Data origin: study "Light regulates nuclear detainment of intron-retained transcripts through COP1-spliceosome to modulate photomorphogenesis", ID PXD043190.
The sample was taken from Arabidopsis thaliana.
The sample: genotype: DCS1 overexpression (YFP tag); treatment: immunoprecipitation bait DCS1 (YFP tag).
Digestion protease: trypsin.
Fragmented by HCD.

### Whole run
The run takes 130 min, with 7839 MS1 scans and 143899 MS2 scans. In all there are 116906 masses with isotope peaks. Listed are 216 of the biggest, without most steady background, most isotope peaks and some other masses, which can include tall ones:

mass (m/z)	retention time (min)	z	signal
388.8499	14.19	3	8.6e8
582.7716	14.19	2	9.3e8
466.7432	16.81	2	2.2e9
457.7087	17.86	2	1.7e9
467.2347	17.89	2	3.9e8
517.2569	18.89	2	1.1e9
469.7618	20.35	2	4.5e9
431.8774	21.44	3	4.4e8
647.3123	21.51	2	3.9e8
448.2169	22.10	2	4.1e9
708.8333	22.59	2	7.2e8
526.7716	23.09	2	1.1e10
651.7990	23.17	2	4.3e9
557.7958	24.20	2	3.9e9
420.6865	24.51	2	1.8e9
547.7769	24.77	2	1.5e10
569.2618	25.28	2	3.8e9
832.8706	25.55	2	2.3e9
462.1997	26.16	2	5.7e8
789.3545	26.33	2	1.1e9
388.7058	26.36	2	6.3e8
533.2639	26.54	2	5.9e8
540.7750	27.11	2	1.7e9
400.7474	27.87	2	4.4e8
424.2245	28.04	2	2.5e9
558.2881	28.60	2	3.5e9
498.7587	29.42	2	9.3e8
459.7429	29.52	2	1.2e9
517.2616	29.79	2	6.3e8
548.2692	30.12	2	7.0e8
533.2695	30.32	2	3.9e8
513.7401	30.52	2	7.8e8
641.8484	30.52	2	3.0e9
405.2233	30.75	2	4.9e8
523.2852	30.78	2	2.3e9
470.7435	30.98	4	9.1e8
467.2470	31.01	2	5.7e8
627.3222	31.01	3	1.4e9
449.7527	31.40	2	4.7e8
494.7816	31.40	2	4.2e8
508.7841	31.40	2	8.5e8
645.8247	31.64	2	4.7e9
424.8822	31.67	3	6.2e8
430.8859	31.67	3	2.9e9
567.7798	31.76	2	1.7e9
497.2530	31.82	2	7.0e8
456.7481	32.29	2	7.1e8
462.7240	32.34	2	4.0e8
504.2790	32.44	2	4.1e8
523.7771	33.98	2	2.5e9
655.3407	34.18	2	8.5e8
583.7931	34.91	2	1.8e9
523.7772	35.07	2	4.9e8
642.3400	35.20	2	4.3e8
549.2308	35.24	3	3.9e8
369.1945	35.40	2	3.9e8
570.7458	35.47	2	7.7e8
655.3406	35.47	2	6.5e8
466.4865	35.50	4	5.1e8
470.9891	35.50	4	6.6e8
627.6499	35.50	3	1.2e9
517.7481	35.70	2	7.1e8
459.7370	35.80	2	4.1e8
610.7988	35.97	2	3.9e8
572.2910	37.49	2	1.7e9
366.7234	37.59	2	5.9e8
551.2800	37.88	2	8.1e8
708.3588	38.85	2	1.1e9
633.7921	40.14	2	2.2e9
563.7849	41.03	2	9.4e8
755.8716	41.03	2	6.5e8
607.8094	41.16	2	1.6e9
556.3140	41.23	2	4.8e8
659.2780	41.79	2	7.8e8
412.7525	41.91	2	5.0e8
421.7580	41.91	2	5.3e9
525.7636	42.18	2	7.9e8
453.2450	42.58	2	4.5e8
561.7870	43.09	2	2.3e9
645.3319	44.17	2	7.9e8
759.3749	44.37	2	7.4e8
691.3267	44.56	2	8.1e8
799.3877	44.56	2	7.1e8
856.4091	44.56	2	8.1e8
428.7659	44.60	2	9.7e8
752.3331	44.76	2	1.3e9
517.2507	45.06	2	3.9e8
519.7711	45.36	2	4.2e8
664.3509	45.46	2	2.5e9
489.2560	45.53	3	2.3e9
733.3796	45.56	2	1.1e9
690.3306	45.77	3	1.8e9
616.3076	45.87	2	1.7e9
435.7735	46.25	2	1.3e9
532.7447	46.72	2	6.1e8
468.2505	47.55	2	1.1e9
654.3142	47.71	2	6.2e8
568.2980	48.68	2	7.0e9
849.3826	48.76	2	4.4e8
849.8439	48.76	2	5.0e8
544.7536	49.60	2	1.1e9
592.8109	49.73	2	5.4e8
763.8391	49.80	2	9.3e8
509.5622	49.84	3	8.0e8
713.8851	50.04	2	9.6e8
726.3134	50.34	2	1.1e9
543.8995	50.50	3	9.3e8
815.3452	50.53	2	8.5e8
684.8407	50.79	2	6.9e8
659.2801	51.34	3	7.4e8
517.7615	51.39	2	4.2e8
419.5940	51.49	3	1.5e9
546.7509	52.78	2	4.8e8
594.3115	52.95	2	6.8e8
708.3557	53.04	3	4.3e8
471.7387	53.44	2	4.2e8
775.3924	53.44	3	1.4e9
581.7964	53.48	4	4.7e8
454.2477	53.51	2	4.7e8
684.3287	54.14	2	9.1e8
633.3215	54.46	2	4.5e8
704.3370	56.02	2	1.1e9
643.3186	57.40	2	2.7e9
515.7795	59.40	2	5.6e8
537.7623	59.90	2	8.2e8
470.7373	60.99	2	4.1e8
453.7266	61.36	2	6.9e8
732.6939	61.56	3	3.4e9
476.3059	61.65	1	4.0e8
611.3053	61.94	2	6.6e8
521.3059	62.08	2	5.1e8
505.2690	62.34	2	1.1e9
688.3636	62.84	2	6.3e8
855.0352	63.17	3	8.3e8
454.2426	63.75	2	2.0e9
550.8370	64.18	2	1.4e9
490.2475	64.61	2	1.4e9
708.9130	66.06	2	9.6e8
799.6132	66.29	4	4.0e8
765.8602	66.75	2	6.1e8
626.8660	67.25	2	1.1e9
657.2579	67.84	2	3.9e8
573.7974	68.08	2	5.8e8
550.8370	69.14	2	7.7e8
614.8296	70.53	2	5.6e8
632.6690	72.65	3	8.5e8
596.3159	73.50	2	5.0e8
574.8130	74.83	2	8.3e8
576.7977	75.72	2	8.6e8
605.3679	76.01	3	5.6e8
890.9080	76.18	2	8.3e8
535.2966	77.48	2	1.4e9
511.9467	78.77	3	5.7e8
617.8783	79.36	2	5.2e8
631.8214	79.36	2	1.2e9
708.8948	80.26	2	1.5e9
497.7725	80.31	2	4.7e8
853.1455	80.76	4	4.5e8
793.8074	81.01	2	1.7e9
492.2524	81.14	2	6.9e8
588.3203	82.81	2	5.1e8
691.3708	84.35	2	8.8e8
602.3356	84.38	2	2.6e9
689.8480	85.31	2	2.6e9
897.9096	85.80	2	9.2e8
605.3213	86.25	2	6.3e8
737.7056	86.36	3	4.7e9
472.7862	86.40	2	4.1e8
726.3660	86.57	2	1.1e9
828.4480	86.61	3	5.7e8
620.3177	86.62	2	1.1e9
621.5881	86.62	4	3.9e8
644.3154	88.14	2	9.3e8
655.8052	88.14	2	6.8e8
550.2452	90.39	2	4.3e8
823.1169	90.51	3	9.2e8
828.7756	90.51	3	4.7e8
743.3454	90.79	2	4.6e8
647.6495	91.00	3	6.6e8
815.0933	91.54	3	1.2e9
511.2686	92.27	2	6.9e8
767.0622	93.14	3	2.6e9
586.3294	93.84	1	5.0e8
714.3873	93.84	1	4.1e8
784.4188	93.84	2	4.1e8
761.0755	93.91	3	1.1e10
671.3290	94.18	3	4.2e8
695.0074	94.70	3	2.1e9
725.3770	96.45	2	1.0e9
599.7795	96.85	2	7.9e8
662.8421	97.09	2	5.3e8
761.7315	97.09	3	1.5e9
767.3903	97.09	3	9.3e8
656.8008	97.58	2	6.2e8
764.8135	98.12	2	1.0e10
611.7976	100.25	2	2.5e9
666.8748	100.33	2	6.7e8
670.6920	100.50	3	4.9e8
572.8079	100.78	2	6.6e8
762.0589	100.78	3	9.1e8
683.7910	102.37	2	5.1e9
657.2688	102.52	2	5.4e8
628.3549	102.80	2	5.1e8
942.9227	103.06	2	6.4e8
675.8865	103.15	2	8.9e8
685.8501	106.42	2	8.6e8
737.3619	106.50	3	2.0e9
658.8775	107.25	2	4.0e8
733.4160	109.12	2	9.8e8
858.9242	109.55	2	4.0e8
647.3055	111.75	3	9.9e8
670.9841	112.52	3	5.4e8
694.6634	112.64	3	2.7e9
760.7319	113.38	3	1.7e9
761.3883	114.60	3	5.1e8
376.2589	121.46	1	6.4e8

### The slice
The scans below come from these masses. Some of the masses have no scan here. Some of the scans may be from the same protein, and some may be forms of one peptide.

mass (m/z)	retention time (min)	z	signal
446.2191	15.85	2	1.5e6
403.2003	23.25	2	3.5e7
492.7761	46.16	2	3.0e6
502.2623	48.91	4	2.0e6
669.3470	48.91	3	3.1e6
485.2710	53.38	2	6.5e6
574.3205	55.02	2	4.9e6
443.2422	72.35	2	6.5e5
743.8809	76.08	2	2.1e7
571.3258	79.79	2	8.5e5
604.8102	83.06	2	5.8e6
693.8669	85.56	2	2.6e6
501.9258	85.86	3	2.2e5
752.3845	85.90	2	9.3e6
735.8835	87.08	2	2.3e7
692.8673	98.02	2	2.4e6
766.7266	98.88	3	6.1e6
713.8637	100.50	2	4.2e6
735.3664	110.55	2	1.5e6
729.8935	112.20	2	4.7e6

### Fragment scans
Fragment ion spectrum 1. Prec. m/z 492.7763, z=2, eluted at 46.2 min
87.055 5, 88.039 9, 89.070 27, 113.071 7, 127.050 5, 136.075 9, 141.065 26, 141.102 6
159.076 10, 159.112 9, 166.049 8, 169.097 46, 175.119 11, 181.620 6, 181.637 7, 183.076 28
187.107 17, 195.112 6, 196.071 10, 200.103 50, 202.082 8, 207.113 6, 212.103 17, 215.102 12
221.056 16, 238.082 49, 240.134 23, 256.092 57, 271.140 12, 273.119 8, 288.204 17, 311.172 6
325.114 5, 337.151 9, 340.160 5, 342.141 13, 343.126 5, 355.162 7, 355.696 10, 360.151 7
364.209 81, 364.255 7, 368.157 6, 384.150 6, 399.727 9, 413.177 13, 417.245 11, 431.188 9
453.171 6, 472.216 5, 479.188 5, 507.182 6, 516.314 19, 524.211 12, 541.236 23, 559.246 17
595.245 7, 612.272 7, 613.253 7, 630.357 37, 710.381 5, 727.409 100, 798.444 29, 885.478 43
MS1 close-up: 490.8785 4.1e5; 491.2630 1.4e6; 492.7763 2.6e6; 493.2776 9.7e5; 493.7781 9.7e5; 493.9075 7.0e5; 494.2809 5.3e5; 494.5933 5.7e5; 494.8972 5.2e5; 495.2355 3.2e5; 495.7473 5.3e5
Top candidate: VSAPNVELR (confidence 99%)
From: Probable plastid-lipid-associated protein 8, chloroplastic (PAP8, Q941D3)
Annotation:
87.055 5 = N immonium, 88.039 9 = ?, 89.070 27 = ?, 113.071 7 = ?, 127.050 5 = ?, 136.075 9 = ?, 141.065 26 = internal SA-H2O, 141.102 6 = ?
159.076 10 = internal SA, 159.112 9 = a(2), 166.049 8 = ?, 169.097 46 = b(2)-H2O, 175.119 11 = y(1), 181.620 6 = ?, 181.637 7 = ?, 183.076 28 = ?
187.107 17 = b(2), 195.112 6 = ?, 196.071 10 = ?, 200.103 50 = ?, 202.082 8 = ?, 207.113 6 = ?, 212.103 17 = internal PN, 215.102 12 = ?
221.056 16 = ?, 238.082 49 = ?, 240.134 23 = b(3)-H2O, 256.092 57 = ?, 271.140 12 = ?, 273.119 8 = ?, 288.204 17 = y(2), 311.172 6 = internal PNV
325.114 5 = ?, 337.151 9 = ?, 340.160 5 = ?, 342.141 13 = ?, 343.126 5 = ?, 355.162 7 = ?, 355.696 10 = y(6)-NH3 2+, 360.151 7 = ?
364.209 81 = y(6) 2+, 364.255 7 = ?, 368.157 6 = ?, 384.150 6 = ?, 399.727 9 = y(7) 2+, 413.177 13 = ?, 417.245 11 = y(3), 431.188 9 = ?
453.171 6 = ?, 472.216 5 = ?, 479.188 5 = ?, 507.182 6 = ?, 516.314 19 = y(4), 524.211 12 = ?, 541.236 23 = ?, 559.246 17 = ?
595.245 7 = ?, 612.272 7 = ?, 613.253 7 = ?, 630.357 37 = y(5), 710.381 5 = y(6)-NH3, 727.409 100 = y(6), 798.444 29 = y(7), 885.478 43 = y(8)

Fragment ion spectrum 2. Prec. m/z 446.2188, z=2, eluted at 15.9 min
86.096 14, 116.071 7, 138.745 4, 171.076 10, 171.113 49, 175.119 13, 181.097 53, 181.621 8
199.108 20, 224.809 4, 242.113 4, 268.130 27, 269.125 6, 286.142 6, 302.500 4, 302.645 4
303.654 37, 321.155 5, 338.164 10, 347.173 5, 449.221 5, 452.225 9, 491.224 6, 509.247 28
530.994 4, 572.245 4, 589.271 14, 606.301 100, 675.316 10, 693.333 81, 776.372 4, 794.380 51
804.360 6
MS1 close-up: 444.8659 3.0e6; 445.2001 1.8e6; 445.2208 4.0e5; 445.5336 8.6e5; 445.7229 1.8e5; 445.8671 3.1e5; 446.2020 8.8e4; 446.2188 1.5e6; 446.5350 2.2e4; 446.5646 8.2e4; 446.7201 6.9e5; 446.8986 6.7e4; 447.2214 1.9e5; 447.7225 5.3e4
Top candidate: PTSPGGGYR (confidence 99%)
From: Probable plastid-lipid-associated protein 8, chloroplastic (PAP8, Q941D3)
Annotation:
86.096 14 = ?, 116.071 7 = ?, 138.745 4 = ?, 171.076 10 = ?, 171.113 49 = a(2), 175.119 13 = y(1), 181.097 53 = b(2)-H2O, 181.621 8 = ?
199.108 20 = b(2), 224.809 4 = ?, 242.113 4 = internal SPG, 268.130 27 = b(3)-H2O, 269.125 6 = internal PGGG, 286.142 6 = b(3), 302.500 4 = ?, 302.645 4 = ?
303.654 37 = y(6) 2+, 321.155 5 = y(2)-NH3, 338.164 10 = y(7)-H2O 2+, 347.173 5 = y(7) 2+, 449.221 5 = ?, 452.225 9 = y(4), 491.224 6 = ?, 509.247 28 = y(5)
530.994 4 = ?, 572.245 4 = ?, 589.271 14 = y(6)-NH3, 606.301 100 = y(6), 675.316 10 = y(7)-H2O, 693.333 81 = y(7), 776.372 4 = y(8)-H2O, 794.380 51 = y(8)
804.360 6 = ?

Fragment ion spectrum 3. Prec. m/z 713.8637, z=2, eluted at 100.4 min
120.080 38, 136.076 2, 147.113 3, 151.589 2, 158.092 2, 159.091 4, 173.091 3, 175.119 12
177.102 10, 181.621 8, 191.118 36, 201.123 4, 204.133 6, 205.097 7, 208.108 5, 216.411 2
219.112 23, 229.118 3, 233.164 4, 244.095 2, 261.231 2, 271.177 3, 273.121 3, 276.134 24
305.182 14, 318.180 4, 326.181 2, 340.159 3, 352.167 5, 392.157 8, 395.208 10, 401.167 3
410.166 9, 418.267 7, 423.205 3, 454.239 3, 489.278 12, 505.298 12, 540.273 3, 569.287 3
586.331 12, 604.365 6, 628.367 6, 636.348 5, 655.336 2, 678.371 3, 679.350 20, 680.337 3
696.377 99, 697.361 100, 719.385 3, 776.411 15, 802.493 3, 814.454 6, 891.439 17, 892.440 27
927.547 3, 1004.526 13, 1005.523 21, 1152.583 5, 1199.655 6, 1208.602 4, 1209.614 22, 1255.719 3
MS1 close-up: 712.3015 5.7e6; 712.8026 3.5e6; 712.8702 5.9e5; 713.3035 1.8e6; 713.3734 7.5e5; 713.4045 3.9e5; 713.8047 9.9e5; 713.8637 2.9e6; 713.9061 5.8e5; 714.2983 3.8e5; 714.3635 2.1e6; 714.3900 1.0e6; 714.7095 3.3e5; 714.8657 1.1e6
Top candidate: AFGFLDGDVSLTGK (confidence 99%)
From: Probable plastid-lipid-associated protein 8, chloroplastic (PAP8, Q941D3)
Annotation:
120.080 38 = F immonium, 136.076 2 = ?, 147.113 3 = y(1), 151.589 2 = ?, 158.092 2 = ?, 159.091 4 = ?, 173.091 3 = ?, 175.119 12 = ?
177.102 10 = ?, 181.621 8 = ?, 191.118 36 = a(2), 201.123 4 = ?, 204.133 6 = y(2), 205.097 7 = ?, 208.108 5 = ?, 216.411 2 = ?
219.112 23 = b(2), 229.118 3 = ?, 233.164 4 = ?, 244.095 2 = ?, 261.231 2 = ?, 271.177 3 = ?, 273.121 3 = ?, 276.134 24 = b(3)
305.182 14 = y(3), 318.180 4 = internal GFL, 326.181 2 = ?, 340.159 3 = ?, 352.167 5 = internal FGF, 392.157 8 = ?, 395.208 10 = a(4), 401.167 3 = internal LDGD
410.166 9 = ?, 418.267 7 = y(4), 423.205 3 = b(4), 454.239 3 = ?, 489.278 12 = ?, 505.298 12 = y(5), 540.273 3 = ?, 569.287 3 = ?
586.331 12 = ?, 604.365 6 = y(6), 628.367 6 = ?, 636.348 5 = ?, 655.336 2 = ?, 678.371 3 = ?, 679.350 20 = ?, 680.337 3 = ?
696.377 99 = ?, 697.361 100 = ?, 719.385 3 = y(7), 776.411 15 = y(8), 802.493 3 = ?, 814.454 6 = ?, 891.439 17 = y(9), 892.440 27 = ?
927.547 3 = ?, 1004.526 13 = y(10), 1005.523 21 = ?, 1152.583 5 = ?, 1199.655 6 = ?, 1208.602 4 = y(12), 1209.614 22 = ?, 1255.719 3 = ?

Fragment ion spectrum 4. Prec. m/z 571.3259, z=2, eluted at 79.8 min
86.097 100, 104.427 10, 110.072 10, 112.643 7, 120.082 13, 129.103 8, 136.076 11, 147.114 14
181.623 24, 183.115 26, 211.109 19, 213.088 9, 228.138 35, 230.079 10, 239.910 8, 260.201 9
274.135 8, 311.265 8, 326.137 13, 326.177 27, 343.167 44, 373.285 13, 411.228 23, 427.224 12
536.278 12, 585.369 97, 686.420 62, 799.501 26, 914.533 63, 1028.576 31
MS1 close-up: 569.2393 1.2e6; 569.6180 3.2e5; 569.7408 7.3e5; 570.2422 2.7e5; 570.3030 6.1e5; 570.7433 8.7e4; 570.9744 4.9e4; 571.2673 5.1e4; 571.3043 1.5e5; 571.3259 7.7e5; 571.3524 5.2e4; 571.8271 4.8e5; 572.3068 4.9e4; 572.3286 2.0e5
Top candidate: LNDLTPDLLK (confidence 99%)
From: Protein translocase subunit SECA1, chloroplastic (SECA1, Q9SYI0)
Annotation:
86.097 100 = L/I immonium, 104.427 10 = ?, 110.072 10 = ?, 112.643 7 = ?, 120.082 13 = ?, 129.103 8 = y(1)-H2O, 136.076 11 = ?, 147.114 14 = y(1)
181.623 24 = ?, 183.115 26 = ?, 211.109 19 = b(2)-NH3, 213.088 9 = internal PD, 228.138 35 = b(2), 230.079 10 = internal ND, 239.910 8 = ?, 260.201 9 = y(2)
274.135 8 = ?, 311.265 8 = ?, 326.137 13 = b(3)-NH3, 326.177 27 = internal PDL, 343.167 44 = b(3), 373.285 13 = y(3), 411.228 23 = ?, 427.224 12 = internal DLTP
536.278 12 = ?, 585.369 97 = y(5), 686.420 62 = y(6), 799.501 26 = y(7), 914.533 63 = y(8), 1028.576 31 = y(9)

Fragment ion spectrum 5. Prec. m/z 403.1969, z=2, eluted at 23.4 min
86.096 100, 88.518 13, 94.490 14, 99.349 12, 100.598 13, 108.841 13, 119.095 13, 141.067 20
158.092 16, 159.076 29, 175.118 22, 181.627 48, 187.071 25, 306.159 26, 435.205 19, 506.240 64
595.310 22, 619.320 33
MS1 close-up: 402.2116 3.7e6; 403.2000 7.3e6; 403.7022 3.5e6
Top candidate: GEIAEMR (confidence 99%)
From: Protein translocase subunit SECA1, chloroplastic (SECA1, Q9SYI0)
Annotation:
86.096 100 = L/I immonium, 88.518 13 = ?, 94.490 14 = ?, 99.349 12 = ?, 100.598 13 = ?, 108.841 13 = ?, 119.095 13 = ?, 141.067 20 = ?
158.092 16 = y(1)-NH3, 159.076 29 = a(2), 175.118 22 = y(1), 181.627 48 = ?, 187.071 25 = b(2), 306.159 26 = y(2), 435.205 19 = y(3), 506.240 64 = y(4)
595.310 22 = ?, 619.320 33 = y(5)

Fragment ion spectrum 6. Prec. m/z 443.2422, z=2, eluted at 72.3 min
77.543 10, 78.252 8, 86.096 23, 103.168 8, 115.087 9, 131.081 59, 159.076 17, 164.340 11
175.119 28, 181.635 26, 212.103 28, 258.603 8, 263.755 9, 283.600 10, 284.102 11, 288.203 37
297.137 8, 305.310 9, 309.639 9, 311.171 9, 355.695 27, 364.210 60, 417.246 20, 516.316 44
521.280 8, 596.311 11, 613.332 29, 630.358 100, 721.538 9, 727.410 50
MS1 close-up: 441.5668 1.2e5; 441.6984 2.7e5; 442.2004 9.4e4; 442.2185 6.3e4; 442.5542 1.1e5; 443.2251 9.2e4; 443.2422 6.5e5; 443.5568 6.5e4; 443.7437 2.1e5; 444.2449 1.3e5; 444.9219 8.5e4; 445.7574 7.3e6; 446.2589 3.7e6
Relative to scan 1, this peptide measures about 99.07 Da lighter. Recurring here: that scan's y(1), y(2), y(3), y(4), y(5), y(6) and y(6) 2+.
Top candidate: SAPNVELR (confidence 99%)
From: Probable plastid-lipid-associated protein 8, chloroplastic (PAP8, Q941D3)
Annotation:
77.543 10 = ?, 78.252 8 = ?, 86.096 23 = L/I immonium, 103.168 8 = ?, 115.087 9 = ?, 131.081 59 = a(2), 159.076 17 = b(2), 164.340 11 = ?
175.119 28 = y(1), 181.635 26 = ?, 212.103 28 = internal PN, 258.603 8 = ?, 263.755 9 = ?, 283.600 10 = ?, 284.102 11 = ?, 288.203 37 = y(2)
297.137 8 = ?, 305.310 9 = ?, 309.639 9 = ?, 311.171 9 = internal PNV, 355.695 27 = y(6)-NH3 2+, 364.210 60 = y(6) 2+, 417.246 20 = y(3), 516.316 44 = y(4)
521.280 8 = ?, 596.311 11 = ?, 613.332 29 = y(5)-NH3, 630.358 100 = y(5), 721.538 9 = ?, 727.410 50 = y(6)

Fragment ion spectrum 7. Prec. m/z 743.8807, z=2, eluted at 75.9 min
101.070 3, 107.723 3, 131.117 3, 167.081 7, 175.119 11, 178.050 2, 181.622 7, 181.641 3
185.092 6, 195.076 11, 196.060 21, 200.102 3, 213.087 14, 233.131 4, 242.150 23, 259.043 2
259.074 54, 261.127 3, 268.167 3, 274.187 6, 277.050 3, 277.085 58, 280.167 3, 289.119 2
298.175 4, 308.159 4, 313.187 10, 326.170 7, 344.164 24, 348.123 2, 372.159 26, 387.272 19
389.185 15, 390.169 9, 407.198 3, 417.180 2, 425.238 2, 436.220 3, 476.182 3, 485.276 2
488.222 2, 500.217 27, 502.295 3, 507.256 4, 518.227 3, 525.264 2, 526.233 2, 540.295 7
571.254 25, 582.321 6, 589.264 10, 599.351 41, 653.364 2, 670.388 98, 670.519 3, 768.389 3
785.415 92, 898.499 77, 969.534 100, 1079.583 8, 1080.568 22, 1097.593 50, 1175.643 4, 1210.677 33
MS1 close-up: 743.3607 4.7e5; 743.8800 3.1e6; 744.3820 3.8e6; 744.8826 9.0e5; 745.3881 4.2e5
Top candidate: EM(ox)IQAIDAPDIVR (confidence 99%)
From: Probable plastid-lipid-associated protein 8, chloroplastic (PAP8, Q941D3)
Annotation:
101.070 3 = Q immonium, 107.723 3 = ?, 131.117 3 = ?, 167.081 7 = ?, 175.119 11 = y(1), 178.050 2 = ?, 181.622 7 = ?, 181.641 3 = ?
185.092 6 = ?, 195.076 11 = ?, 196.060 21 = ?, 200.102 3 = internal QA, 213.087 14 = b(2)-CH4SO, 233.131 4 = internal M(ox)I-CO, 242.150 23 = internal IQ, 259.043 2 = ?
259.074 54 = b(2)-H2O, 261.127 3 = internal M(ox)I, 268.167 3 = ?, 274.187 6 = y(2), 277.050 3 = ?, 277.085 58 = b(2), 280.167 3 = ?, 289.119 2 = ?
298.175 4 = ?, 308.159 4 = ?, 313.187 10 = internal IQA, 326.170 7 = b(3)-CH4SO, 344.164 24 = ?, 348.123 2 = ?, 372.159 26 = b(3)-H2O, 387.272 19 = y(3)
389.185 15 = internal M(ox)IQ, 390.169 9 = b(3), 407.198 3 = ?, 417.180 2 = ?, 425.238 2 = internal PDIV, 436.220 3 = ?, 476.182 3 = ?, 485.276 2 = y(9) 2+
488.222 2 = ?, 500.217 27 = b(4)-H2O, 502.295 3 = y(4), 507.256 4 = ?, 518.227 3 = b(4), 525.264 2 = b(5)-CH4SO, 526.233 2 = ?, 540.295 7 = y(10)-H2O 2+
571.254 25 = b(5)-H2O, 582.321 6 = y(5)-NH3, 589.264 10 = b(5), 599.351 41 = y(5), 653.364 2 = y(6)-NH3, 670.388 98 = y(6), 670.519 3 = ?, 768.389 3 = y(7)-NH3
785.415 92 = y(7), 898.499 77 = y(8), 969.534 100 = y(9), 1079.583 8 = y(10)-H2O, 1080.568 22 = y(10)-NH3, 1097.593 50 = y(10), 1175.643 4 = ?, 1210.677 33 = y(11)

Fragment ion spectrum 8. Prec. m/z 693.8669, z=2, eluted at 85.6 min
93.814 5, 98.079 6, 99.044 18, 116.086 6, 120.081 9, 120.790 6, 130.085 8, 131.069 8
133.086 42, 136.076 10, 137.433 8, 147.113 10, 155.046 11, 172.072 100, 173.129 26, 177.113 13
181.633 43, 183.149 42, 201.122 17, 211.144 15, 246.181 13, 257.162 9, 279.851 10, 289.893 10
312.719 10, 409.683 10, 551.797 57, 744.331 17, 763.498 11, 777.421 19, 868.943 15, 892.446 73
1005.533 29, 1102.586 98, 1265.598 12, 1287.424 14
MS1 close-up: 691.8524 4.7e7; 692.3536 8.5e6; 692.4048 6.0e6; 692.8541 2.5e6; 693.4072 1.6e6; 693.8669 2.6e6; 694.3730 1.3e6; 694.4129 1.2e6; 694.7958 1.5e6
Top candidate: GNLPIDGTMEIVK (confidence 99%)
From: Protein disulfide-isomerase like 2-2 (PDIL2-2, Q9MAU6)
Annotation:
93.814 5 = ?, 98.079 6 = ?, 99.044 18 = ?, 116.086 6 = ?, 120.081 9 = ?, 120.790 6 = ?, 130.085 8 = y(1)-NH3, 131.069 8 = ?
133.086 42 = ?, 136.076 10 = ?, 137.433 8 = ?, 147.113 10 = y(1), 155.046 11 = b(2)-NH3, 172.072 100 = b(2), 173.129 26 = ?, 177.113 13 = ?
181.633 43 = ?, 183.149 42 = internal LP-CO, 201.122 17 = ?, 211.144 15 = internal LP, 246.181 13 = y(2), 257.162 9 = a(3), 279.851 10 = ?, 289.893 10 = ?
312.719 10 = ?, 409.683 10 = ?, 551.797 57 = y(10) 2+, 744.331 17 = ?, 763.498 11 = ?, 777.421 19 = y(7), 868.943 15 = ?, 892.446 73 = y(8)
1005.533 29 = y(9), 1102.586 98 = y(10), 1265.598 12 = ?, 1287.424 14 = ?

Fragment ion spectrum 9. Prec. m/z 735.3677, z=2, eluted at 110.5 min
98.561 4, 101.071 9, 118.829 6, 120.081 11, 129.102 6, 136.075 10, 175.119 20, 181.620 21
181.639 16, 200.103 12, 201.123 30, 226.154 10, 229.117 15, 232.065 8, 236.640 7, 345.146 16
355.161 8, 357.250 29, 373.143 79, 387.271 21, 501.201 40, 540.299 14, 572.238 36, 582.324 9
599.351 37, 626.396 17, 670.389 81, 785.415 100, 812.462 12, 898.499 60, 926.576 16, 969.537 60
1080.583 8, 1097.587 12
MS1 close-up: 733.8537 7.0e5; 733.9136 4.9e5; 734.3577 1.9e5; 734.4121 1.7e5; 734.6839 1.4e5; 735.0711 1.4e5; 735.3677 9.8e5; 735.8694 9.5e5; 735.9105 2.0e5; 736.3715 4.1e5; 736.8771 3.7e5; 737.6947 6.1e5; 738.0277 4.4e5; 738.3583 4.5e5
Top candidate: none found

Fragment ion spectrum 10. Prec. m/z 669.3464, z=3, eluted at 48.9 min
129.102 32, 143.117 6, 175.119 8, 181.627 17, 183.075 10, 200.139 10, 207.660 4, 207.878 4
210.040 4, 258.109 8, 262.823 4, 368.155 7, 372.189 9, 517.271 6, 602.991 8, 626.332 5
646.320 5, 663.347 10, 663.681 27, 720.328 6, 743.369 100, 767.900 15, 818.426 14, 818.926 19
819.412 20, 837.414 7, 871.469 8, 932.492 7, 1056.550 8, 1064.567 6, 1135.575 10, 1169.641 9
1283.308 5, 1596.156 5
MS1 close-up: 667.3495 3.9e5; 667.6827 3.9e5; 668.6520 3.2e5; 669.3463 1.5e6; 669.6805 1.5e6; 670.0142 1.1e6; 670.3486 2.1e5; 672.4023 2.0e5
Top candidate: EAGITHEVLNAKPENVER (confidence 99%)
From: Protein translocase subunit SECA1, chloroplastic (SECA1, Q9SYI0)
Annotation:
129.102 32 = ?, 143.117 6 = ?, 175.119 8 = y(1), 181.627 17 = ?, 183.075 10 = b(2)-H2O, 200.139 10 = internal AK, 207.660 4 = ?, 207.878 4 = ?
210.040 4 = ?, 258.109 8 = b(3), 262.823 4 = ?, 368.155 7 = internal THE, 372.189 9 = y(6) 2+, 517.271 6 = y(4), 602.991 8 = ?, 626.332 5 = y(11)-NH3 2+
646.320 5 = y(5), 663.347 10 = prec-H2O 3+, 663.681 27 = prec-NH3 3+, 720.328 6 = b(7)-H2O, 743.369 100 = y(6), 767.900 15 = y(13) 2+, 818.426 14 = y(14) 2+, 818.926 19 = y(14) 2+ isotope
819.412 20 = b(8)-H2O, 837.414 7 = b(8), 871.469 8 = y(7), 932.492 7 = b(9)-H2O, 1056.550 8 = y(9), 1064.567 6 = ?, 1135.575 10 = b(11), 1169.641 9 = y(10)
1283.308 5 = ?, 1596.156 5 = ?

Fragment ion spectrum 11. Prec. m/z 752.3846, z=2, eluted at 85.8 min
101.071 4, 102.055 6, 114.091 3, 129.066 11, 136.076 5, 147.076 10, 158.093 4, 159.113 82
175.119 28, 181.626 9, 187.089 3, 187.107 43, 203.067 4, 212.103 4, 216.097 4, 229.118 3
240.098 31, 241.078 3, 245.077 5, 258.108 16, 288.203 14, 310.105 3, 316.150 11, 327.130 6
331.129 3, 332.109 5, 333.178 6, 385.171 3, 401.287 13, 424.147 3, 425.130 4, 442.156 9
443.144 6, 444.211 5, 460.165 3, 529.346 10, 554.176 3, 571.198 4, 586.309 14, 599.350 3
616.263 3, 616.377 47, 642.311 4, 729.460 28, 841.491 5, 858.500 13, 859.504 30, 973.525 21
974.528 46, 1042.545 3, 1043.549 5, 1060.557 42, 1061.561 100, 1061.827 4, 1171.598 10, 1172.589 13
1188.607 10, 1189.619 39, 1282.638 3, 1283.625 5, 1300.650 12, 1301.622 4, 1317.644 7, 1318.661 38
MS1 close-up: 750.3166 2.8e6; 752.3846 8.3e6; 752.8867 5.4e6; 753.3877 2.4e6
Top candidate: SVEQSDELSQLLR (confidence 99%)
From: Protein translocase subunit SECA1, chloroplastic (SECA1, Q9SYI0)
Annotation:
101.071 4 = Q immonium, 102.055 6 = E immonium, 114.091 3 = ?, 129.066 11 = ?, 136.076 5 = ?, 147.076 10 = ?, 158.093 4 = y(1)-NH3, 159.113 82 = a(2)
175.119 28 = y(1), 181.626 9 = ?, 187.089 3 = ?, 187.107 43 = b(2), 203.067 4 = internal SD, 212.103 4 = ?, 216.097 4 = internal QS, 229.118 3 = internal VE
240.098 31 = internal EQ-H2O, 241.078 3 = ?, 245.077 5 = internal DE, 258.108 16 = internal EQ, 288.203 14 = y(2), 310.105 3 = ?, 316.150 11 = b(3), 327.130 6 = ?
331.129 3 = ?, 332.109 5 = internal SDE, 333.178 6 = ?, 385.171 3 = ?, 401.287 13 = y(3), 424.147 3 = ?, 425.130 4 = ?, 442.156 9 = ?
443.144 6 = ?, 444.211 5 = b(4), 460.165 3 = internal EQSD, 529.346 10 = y(4), 554.176 3 = ?, 571.198 4 = ?, 586.309 14 = ?, 599.350 3 = y(5)-NH3
616.263 3 = ?, 616.377 47 = y(5), 642.311 4 = ?, 729.460 28 = y(6), 841.491 5 = ?, 858.500 13 = y(7), 859.504 30 = ?, 973.525 21 = y(8)
974.528 46 = ?, 1042.545 3 = y(9)-H2O, 1043.549 5 = ?, 1060.557 42 = y(9), 1061.561 100 = ?, 1061.827 4 = ?, 1171.598 10 = y(10)-NH3, 1172.589 13 = ?
1188.607 10 = y(10), 1189.619 39 = ?, 1282.638 3 = ?, 1283.625 5 = ?, 1300.650 12 = ?, 1301.622 4 = ?, 1317.644 7 = ?, 1318.661 38 = ?

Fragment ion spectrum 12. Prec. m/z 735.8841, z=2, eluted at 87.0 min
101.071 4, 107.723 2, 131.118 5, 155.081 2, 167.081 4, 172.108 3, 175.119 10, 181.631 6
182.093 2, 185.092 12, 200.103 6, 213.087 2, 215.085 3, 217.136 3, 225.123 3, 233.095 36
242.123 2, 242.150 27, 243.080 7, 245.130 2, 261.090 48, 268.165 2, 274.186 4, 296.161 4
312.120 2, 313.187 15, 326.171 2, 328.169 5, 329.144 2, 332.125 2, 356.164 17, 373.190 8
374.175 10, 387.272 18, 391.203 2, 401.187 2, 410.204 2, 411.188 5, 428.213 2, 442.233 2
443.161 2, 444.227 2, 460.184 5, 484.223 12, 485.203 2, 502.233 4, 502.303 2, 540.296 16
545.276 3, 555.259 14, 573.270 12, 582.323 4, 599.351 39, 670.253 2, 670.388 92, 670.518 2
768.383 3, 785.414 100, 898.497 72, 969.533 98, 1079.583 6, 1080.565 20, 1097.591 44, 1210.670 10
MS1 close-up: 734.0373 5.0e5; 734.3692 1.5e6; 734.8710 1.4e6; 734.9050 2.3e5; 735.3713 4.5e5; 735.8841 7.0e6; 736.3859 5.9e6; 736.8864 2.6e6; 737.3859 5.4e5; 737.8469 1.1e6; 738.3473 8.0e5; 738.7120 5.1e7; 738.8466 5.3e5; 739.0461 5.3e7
Against scan 7, the neutral mass is about 15.99 Da lighter. Recurring here: scan 7's y(4), y(5), y(6), y(7), y(8), y(9), y(10) and y(11). Moved by the same mass: that scan's b(2) to 261.09, b(3) to 374.18, b(4) to 502.23, b(5) to 573.27.
Top candidate: EMIQAIDAPDIVR (confidence 99%)
From: Probable plastid-lipid-associated protein 8, chloroplastic (PAP8, Q941D3)
Annotation:
101.071 4 = Q immonium, 107.723 2 = ?, 131.118 5 = ?, 155.081 2 = ?, 167.081 4 = ?, 172.108 3 = internal QA-CO, 175.119 10 = y(1), 181.631 6 = ?
182.093 2 = ?, 185.092 12 = internal PD-CO, 200.103 6 = internal QA, 213.087 2 = internal PD, 215.085 3 = ?, 217.136 3 = internal MI-CO, 225.123 3 = ?, 233.095 36 = a(2)
242.123 2 = ?, 242.150 27 = internal IQ, 243.080 7 = b(2)-H2O, 245.130 2 = internal MI, 261.090 48 = b(2), 268.165 2 = ?, 274.186 4 = y(2), 296.161 4 = ?
312.120 2 = ?, 313.187 15 = internal IQA, 326.171 2 = internal PDI, 328.169 5 = ?, 329.144 2 = ?, 332.125 2 = ?, 356.164 17 = b(3)-H2O, 373.190 8 = internal MIQ
374.175 10 = b(3), 387.272 18 = y(3), 391.203 2 = ?, 401.187 2 = ?, 410.204 2 = ?, 411.188 5 = ?, 428.213 2 = internal QAID, 442.233 2 = ?
443.161 2 = ?, 444.227 2 = internal MIQA, 460.184 5 = ?, 484.223 12 = b(4)-H2O, 485.203 2 = b(4)-NH3, 502.233 4 = b(4), 502.303 2 = y(4), 540.296 16 = y(10)-H2O 2+
545.276 3 = a(5), 555.259 14 = b(5)-H2O, 573.270 12 = b(5), 582.323 4 = y(5)-NH3, 599.351 39 = y(5), 670.253 2 = ?, 670.388 92 = y(6), 670.518 2 = ?
768.383 3 = y(7)-NH3, 785.414 100 = y(7), 898.497 72 = y(8), 969.533 98 = y(9), 1079.583 6 = y(10)-H2O, 1080.565 20 = y(10)-NH3, 1097.591 44 = y(10), 1210.670 10 = y(11)

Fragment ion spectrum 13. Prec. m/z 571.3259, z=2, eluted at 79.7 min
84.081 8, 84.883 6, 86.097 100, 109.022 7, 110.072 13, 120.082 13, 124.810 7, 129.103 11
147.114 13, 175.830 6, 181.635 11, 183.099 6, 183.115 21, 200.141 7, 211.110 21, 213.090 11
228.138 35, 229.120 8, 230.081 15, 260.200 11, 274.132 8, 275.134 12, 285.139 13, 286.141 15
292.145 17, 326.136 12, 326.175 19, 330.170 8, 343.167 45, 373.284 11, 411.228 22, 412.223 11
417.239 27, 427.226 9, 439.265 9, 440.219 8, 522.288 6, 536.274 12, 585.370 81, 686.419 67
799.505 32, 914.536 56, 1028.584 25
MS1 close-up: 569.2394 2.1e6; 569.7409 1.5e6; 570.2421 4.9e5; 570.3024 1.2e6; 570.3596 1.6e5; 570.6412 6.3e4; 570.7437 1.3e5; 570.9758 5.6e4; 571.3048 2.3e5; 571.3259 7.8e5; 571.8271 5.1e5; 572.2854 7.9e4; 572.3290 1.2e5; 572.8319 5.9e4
Same precursor as scan 4 and at about the same time. Recurring here: that scan's y(1), y(2), y(3), y(5), y(6), y(7), y(8) and y(9).
Top candidate: LNDLTPDLLK (confidence 99%)
From: Protein translocase subunit SECA1, chloroplastic (SECA1, Q9SYI0)
Annotation:
84.081 8 = K-NH3 immonium, 84.883 6 = ?, 86.097 100 = L/I immonium, 109.022 7 = ?, 110.072 13 = ?, 120.082 13 = ?, 124.810 7 = ?, 129.103 11 = y(1)-H2O
147.114 13 = y(1), 175.830 6 = ?, 181.635 11 = ?, 183.099 6 = ?, 183.115 21 = ?, 200.141 7 = a(2), 211.110 21 = b(2)-NH3, 213.090 11 = internal PD
228.138 35 = b(2), 229.120 8 = internal DL, 230.081 15 = internal ND, 260.200 11 = y(2), 274.132 8 = ?, 275.134 12 = ?, 285.139 13 = ?, 286.141 15 = ?
292.145 17 = ?, 326.136 12 = b(3)-NH3, 326.175 19 = internal PDL, 330.170 8 = internal DLT, 343.167 45 = b(3), 373.284 11 = y(3), 411.228 22 = ?, 412.223 11 = ?
417.239 27 = ?, 427.226 9 = internal DLTP, 439.265 9 = internal PDLL, 440.219 8 = ?, 522.288 6 = ?, 536.274 12 = ?, 585.370 81 = y(5), 686.419 67 = y(6)
799.505 32 = y(7), 914.536 56 = y(8), 1028.584 25 = y(9)

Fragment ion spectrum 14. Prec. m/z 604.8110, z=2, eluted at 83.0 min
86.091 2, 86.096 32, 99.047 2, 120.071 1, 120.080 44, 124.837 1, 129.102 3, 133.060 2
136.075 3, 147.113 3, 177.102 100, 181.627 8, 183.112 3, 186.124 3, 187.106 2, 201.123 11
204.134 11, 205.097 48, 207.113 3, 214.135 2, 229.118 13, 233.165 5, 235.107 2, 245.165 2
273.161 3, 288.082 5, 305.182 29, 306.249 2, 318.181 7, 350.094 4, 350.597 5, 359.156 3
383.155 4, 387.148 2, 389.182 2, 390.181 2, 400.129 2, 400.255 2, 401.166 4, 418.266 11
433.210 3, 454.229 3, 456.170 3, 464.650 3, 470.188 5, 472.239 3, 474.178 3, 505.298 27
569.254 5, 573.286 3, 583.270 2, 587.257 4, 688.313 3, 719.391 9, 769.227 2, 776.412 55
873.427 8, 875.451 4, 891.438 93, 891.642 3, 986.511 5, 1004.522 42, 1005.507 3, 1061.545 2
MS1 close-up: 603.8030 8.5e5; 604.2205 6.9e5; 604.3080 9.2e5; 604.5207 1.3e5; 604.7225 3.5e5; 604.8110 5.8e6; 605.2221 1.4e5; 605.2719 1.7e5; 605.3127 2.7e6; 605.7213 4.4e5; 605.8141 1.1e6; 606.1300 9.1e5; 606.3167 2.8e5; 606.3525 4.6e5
Relative to scan 3, this peptide measures about 218.11 Da lighter. The peaks in common include that scan's y(2), y(3), y(4), y(5), y(7), y(8), y(9) and y(10). Moved by the same mass: scan 3's b(4) to 205.10 (b(2) here).
Top candidate: GFLDGDVSLTGK (confidence 99%)
From: Probable plastid-lipid-associated protein 8, chloroplastic (PAP8, Q941D3)
Annotation:
86.091 2 = ?, 86.096 32 = L/I immonium, 99.047 2 = ?, 120.071 1 = ?, 120.080 44 = F immonium, 124.837 1 = ?, 129.102 3 = y(1)-H2O, 133.060 2 = ?
136.075 3 = ?, 147.113 3 = y(1), 177.102 100 = a(2), 181.627 8 = ?, 183.112 3 = internal SL-H2O, 186.124 3 = y(2)-H2O, 187.106 2 = y(2)-NH3, 201.123 11 = internal SL
204.134 11 = y(2), 205.097 48 = b(2), 207.113 3 = ?, 214.135 2 = ?, 229.118 13 = internal LD, 233.165 5 = ?, 235.107 2 = ?, 245.165 2 = ?
273.161 3 = ?, 288.082 5 = internal DGD, 305.182 29 = y(3), 306.249 2 = ?, 318.181 7 = b(3), 350.094 4 = ?, 350.597 5 = ?, 359.156 3 = internal GDVS
383.155 4 = ?, 387.148 2 = internal DGDV, 389.182 2 = ?, 390.181 2 = ?, 400.129 2 = ?, 400.255 2 = y(4)-H2O, 401.166 4 = internal LDGD, 418.266 11 = y(4)
433.210 3 = b(4), 454.229 3 = ?, 456.170 3 = ?, 464.650 3 = ?, 470.188 5 = ?, 472.239 3 = ?, 474.178 3 = ?, 505.298 27 = y(5)
569.254 5 = ?, 573.286 3 = ?, 583.270 2 = ?, 587.257 4 = ?, 688.313 3 = ?, 719.391 9 = y(7), 769.227 2 = ?, 776.412 55 = y(8)
873.427 8 = y(9)-H2O, 875.451 4 = ?, 891.438 93 = y(9), 891.642 3 = ?, 986.511 5 = y(10)-H2O, 1004.522 42 = y(10), 1005.507 3 = ?, 1061.545 2 = ?

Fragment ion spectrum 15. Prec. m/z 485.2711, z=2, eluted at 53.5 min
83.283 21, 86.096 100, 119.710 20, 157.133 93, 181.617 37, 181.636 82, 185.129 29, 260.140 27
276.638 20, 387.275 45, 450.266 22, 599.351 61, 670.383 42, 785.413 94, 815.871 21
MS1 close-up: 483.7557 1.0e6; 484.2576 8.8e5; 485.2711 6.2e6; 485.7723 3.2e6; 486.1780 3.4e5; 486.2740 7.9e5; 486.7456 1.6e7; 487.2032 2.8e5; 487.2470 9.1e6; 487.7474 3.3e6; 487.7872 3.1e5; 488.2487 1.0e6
Compared with scan 12, this peptide measures about 501.23 Da lighter. Recurring here: scan 12's y(3), y(5), y(6) and y(7).
Top candidate: AIDAPDIVR (confidence 99%)
From: Probable plastid-lipid-associated protein 8, chloroplastic (PAP8, Q941D3)
Annotation:
83.283 21 = ?, 86.096 100 = L/I immonium, 119.710 20 = ?, 157.133 93 = a(2), 181.617 37 = ?, 181.636 82 = ?, 185.129 29 = b(2), 260.140 27 = ?
276.638 20 = ?, 387.275 45 = y(3), 450.266 22 = ?, 599.351 61 = y(5), 670.383 42 = y(6), 785.413 94 = y(7), 815.871 21 = ?

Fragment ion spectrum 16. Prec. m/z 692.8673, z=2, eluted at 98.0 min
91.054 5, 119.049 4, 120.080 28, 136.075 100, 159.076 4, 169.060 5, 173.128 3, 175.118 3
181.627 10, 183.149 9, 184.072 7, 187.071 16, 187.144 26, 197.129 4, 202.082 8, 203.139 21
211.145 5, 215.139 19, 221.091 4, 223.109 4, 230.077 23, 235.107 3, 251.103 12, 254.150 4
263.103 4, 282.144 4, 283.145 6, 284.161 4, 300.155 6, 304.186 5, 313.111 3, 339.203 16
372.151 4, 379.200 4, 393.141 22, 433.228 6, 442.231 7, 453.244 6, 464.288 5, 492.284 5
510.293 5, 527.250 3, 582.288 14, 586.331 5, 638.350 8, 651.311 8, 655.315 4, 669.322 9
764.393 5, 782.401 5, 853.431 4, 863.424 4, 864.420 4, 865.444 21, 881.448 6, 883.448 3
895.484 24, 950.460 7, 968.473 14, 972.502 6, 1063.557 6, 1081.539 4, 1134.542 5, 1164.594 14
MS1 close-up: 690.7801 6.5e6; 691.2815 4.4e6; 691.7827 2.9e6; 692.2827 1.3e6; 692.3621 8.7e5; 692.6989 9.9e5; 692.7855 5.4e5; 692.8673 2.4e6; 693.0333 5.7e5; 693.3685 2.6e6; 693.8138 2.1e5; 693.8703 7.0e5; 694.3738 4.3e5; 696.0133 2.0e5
Top candidate: EGLPIQNESITLA (confidence 99%)
From: Protein translocase subunit SECA1, chloroplastic (SECA1, Q9SYI0)
Annotation:
91.054 5 = ?, 119.049 4 = ?, 120.080 28 = ?, 136.075 100 = ?, 159.076 4 = a(2), 169.060 5 = b(2)-H2O, 173.128 3 = ?, 175.118 3 = ?
181.627 10 = ?, 183.149 9 = ?, 184.072 7 = ?, 187.071 16 = b(2), 187.144 26 = ?, 197.129 4 = ?, 202.082 8 = ?, 203.139 21 = y(2)
211.145 5 = ?, 215.139 19 = ?, 221.091 4 = ?, 223.109 4 = ?, 230.077 23 = ?, 235.107 3 = ?, 251.103 12 = ?, 254.150 4 = ?
263.103 4 = ?, 282.144 4 = b(3)-H2O, 283.145 6 = ?, 284.161 4 = ?, 300.155 6 = b(3), 304.186 5 = y(3), 313.111 3 = ?, 339.203 16 = internal PIQ
372.151 4 = internal QNE, 379.200 4 = b(4)-H2O, 393.141 22 = ?, 433.228 6 = ?, 442.231 7 = ?, 453.244 6 = internal PIQN, 464.288 5 = ?, 492.284 5 = b(5)-H2O
510.293 5 = b(5), 527.250 3 = ?, 582.288 14 = internal PIQNE, 586.331 5 = ?, 638.350 8 = b(6), 651.311 8 = ?, 655.315 4 = ?, 669.322 9 = internal PIQNES
764.393 5 = ?, 782.401 5 = ?, 853.431 4 = ?, 863.424 4 = b(8)-H2O, 864.420 4 = b(8)-NH3, 865.444 21 = ?, 881.448 6 = b(8), 883.448 3 = ?
895.484 24 = ?, 950.460 7 = b(9)-H2O, 968.473 14 = b(9), 972.502 6 = ?, 1063.557 6 = ?, 1081.539 4 = b(10), 1134.542 5 = ?, 1164.594 14 = b(11)-H2O

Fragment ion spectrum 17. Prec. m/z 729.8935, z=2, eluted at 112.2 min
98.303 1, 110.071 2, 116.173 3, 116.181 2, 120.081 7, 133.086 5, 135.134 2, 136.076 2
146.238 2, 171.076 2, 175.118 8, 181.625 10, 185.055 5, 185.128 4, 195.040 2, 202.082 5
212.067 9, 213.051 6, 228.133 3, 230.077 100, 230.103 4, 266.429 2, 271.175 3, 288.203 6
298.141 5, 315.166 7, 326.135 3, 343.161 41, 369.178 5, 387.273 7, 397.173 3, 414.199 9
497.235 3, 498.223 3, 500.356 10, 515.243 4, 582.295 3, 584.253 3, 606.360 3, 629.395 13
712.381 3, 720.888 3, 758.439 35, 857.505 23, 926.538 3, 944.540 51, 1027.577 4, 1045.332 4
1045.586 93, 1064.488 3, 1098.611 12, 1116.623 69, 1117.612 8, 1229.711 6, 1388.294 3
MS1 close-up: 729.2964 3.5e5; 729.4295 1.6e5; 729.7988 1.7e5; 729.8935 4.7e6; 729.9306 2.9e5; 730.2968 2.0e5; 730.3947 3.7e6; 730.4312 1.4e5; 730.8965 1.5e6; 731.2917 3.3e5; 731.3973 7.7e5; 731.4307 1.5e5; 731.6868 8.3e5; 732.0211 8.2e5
Top candidate: DNLATSVEELVLR (confidence 99%)
From: Protein translocase subunit SECA1, chloroplastic (SECA1, Q9SYI0)
Annotation:
98.303 1 = ?, 110.071 2 = ?, 116.173 3 = ?, 116.181 2 = ?, 120.081 7 = ?, 133.086 5 = ?, 135.134 2 = ?, 136.076 2 = ?
146.238 2 = ?, 171.076 2 = ?, 175.118 8 = y(1), 181.625 10 = ?, 185.055 5 = ?, 185.128 4 = internal LA, 195.040 2 = ?, 202.082 5 = a(2)
212.067 9 = b(2)-H2O, 213.051 6 = b(2)-NH3, 228.133 3 = internal NL, 230.077 100 = b(2), 230.103 4 = ?, 266.429 2 = ?, 271.175 3 = y(2)-NH3, 288.203 6 = y(2)
298.141 5 = ?, 315.166 7 = a(3), 326.135 3 = b(3)-NH3, 343.161 41 = b(3), 369.178 5 = ?, 387.273 7 = y(3), 397.173 3 = b(4)-NH3, 414.199 9 = b(4)
497.235 3 = b(5)-H2O, 498.223 3 = b(5)-NH3, 500.356 10 = y(4), 515.243 4 = b(5), 582.295 3 = ?, 584.253 3 = ?, 606.360 3 = y(11)-H2O 2+, 629.395 13 = y(5)
712.381 3 = ?, 720.888 3 = prec-H2O 2+, 758.439 35 = y(6), 857.505 23 = y(7), 926.538 3 = y(8)-H2O, 944.540 51 = y(8), 1027.577 4 = y(9)-H2O, 1045.332 4 = ?
1045.586 93 = y(9), 1064.488 3 = ?, 1098.611 12 = y(10)-H2O, 1116.623 69 = y(10), 1117.612 8 = ?, 1229.711 6 = y(11), 1388.294 3 = ?

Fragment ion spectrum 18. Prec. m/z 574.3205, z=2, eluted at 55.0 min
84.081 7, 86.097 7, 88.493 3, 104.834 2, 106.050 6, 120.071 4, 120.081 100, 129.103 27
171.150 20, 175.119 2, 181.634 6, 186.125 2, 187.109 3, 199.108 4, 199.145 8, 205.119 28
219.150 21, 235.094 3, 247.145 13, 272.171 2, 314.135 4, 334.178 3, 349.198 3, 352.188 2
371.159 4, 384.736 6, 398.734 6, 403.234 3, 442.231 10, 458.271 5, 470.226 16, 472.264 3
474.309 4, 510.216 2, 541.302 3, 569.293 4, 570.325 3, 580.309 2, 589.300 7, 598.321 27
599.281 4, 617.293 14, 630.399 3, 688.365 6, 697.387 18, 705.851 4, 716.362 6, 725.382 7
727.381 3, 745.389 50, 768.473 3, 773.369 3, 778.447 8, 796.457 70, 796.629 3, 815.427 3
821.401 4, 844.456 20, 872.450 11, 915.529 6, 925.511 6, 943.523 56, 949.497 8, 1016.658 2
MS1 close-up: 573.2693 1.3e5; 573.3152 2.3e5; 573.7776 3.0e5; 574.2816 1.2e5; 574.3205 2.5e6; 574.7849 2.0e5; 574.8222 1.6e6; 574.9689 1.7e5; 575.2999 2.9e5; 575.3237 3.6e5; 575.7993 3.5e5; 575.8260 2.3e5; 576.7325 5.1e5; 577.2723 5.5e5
Top candidate: VVKPTDGVFVS (confidence 99%)
From: Protein translocase subunit SECA1, chloroplastic (SECA1, Q9SYI0)
Annotation:
84.081 7 = K-NH3 immonium, 86.097 7 = ?, 88.493 3 = ?, 104.834 2 = ?, 106.050 6 = y(1), 120.071 4 = ?, 120.081 100 = F immonium, 129.103 27 = ?
171.150 20 = a(2), 175.119 2 = ?, 181.634 6 = ?, 186.125 2 = ?, 187.109 3 = y(2)-H2O, 199.108 4 = internal PT, 199.145 8 = b(2), 205.119 28 = y(2)
219.150 21 = internal VF-CO, 235.094 3 = ?, 247.145 13 = internal VF, 272.171 2 = ?, 314.135 4 = internal PTD, 334.178 3 = y(3)-H2O, 349.198 3 = b(7) 2+, 352.188 2 = y(3)
371.159 4 = internal PTDG, 384.736 6 = ?, 398.734 6 = b(8) 2+, 403.234 3 = internal GVFV, 442.231 10 = internal KPTD, 458.271 5 = ?, 470.226 16 = internal PTDGV, 472.264 3 = b(9) 2+
474.309 4 = ?, 510.216 2 = ?, 541.302 3 = ?, 569.293 4 = ?, 570.325 3 = ?, 580.309 2 = ?, 589.300 7 = ?, 598.321 27 = ?
599.281 4 = ?, 617.293 14 = internal PTDGVF, 630.399 3 = ?, 688.365 6 = ?, 697.387 18 = b(7), 705.851 4 = ?, 716.362 6 = ?, 725.382 7 = ?
727.381 3 = ?, 745.389 50 = ?, 768.473 3 = ?, 773.369 3 = ?, 778.447 8 = b(8)-H2O, 796.457 70 = b(8), 796.629 3 = ?, 815.427 3 = ?
821.401 4 = y(8), 844.456 20 = ?, 872.450 11 = ?, 915.529 6 = a(9), 925.511 6 = b(9)-H2O, 943.523 56 = b(9), 949.497 8 = y(9), 1016.658 2 = ?

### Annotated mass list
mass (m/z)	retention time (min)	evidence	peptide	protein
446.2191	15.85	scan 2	PTSPGGGYR	PAP8
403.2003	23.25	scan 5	GEIAEMR	SECA1
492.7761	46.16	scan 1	VSAPNVELR	PAP8
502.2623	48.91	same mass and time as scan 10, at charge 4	EAGITHEVLNAKPENVER	SECA1
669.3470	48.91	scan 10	EAGITHEVLNAKPENVER	SECA1
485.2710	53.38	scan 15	AIDAPDIVR	PAP8
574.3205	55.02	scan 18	VVKPTDGVFVS	SECA1
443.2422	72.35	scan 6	SAPNVELR	PAP8
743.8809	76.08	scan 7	EM(ox)IQAIDAPDIVR	PAP8
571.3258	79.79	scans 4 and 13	LNDLTPDLLK	SECA1
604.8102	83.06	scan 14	GFLDGDVSLTGK	PAP8
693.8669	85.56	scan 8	GNLPIDGTMEIVK	PDIL2-2
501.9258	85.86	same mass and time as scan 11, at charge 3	SVEQSDELSQLLR	SECA1
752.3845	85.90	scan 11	SVEQSDELSQLLR	SECA1
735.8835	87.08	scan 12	EMIQAIDAPDIVR	PAP8
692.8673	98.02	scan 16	EGLPIQNESITLA	SECA1
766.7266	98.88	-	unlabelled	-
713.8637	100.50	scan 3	AFGFLDGDVSLTGK	PAP8
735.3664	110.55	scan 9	unlabelled	-
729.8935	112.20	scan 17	DNLATSVEELVLR	SECA1

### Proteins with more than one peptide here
- Scans 1, 2, 3, 6, 7, 12, 14 and 15: 7 peptides of Probable plastid-lipid-associated protein 8, chloroplastic (PAP8, Q941D3). These scans cover residues 54-62, 126-134, 146-158 and 165-178 of its 239 residues.
- Scans 4, 5, 10, 11, 13, 16, 17 and 18: 7 peptides of Protein translocase subunit SECA1, chloroplastic (SECA1, Q9SYI0). These scans cover residues 171-177, 263-275, 416-428, 513-543, 592-602 and 863-872 of its 1022 residues.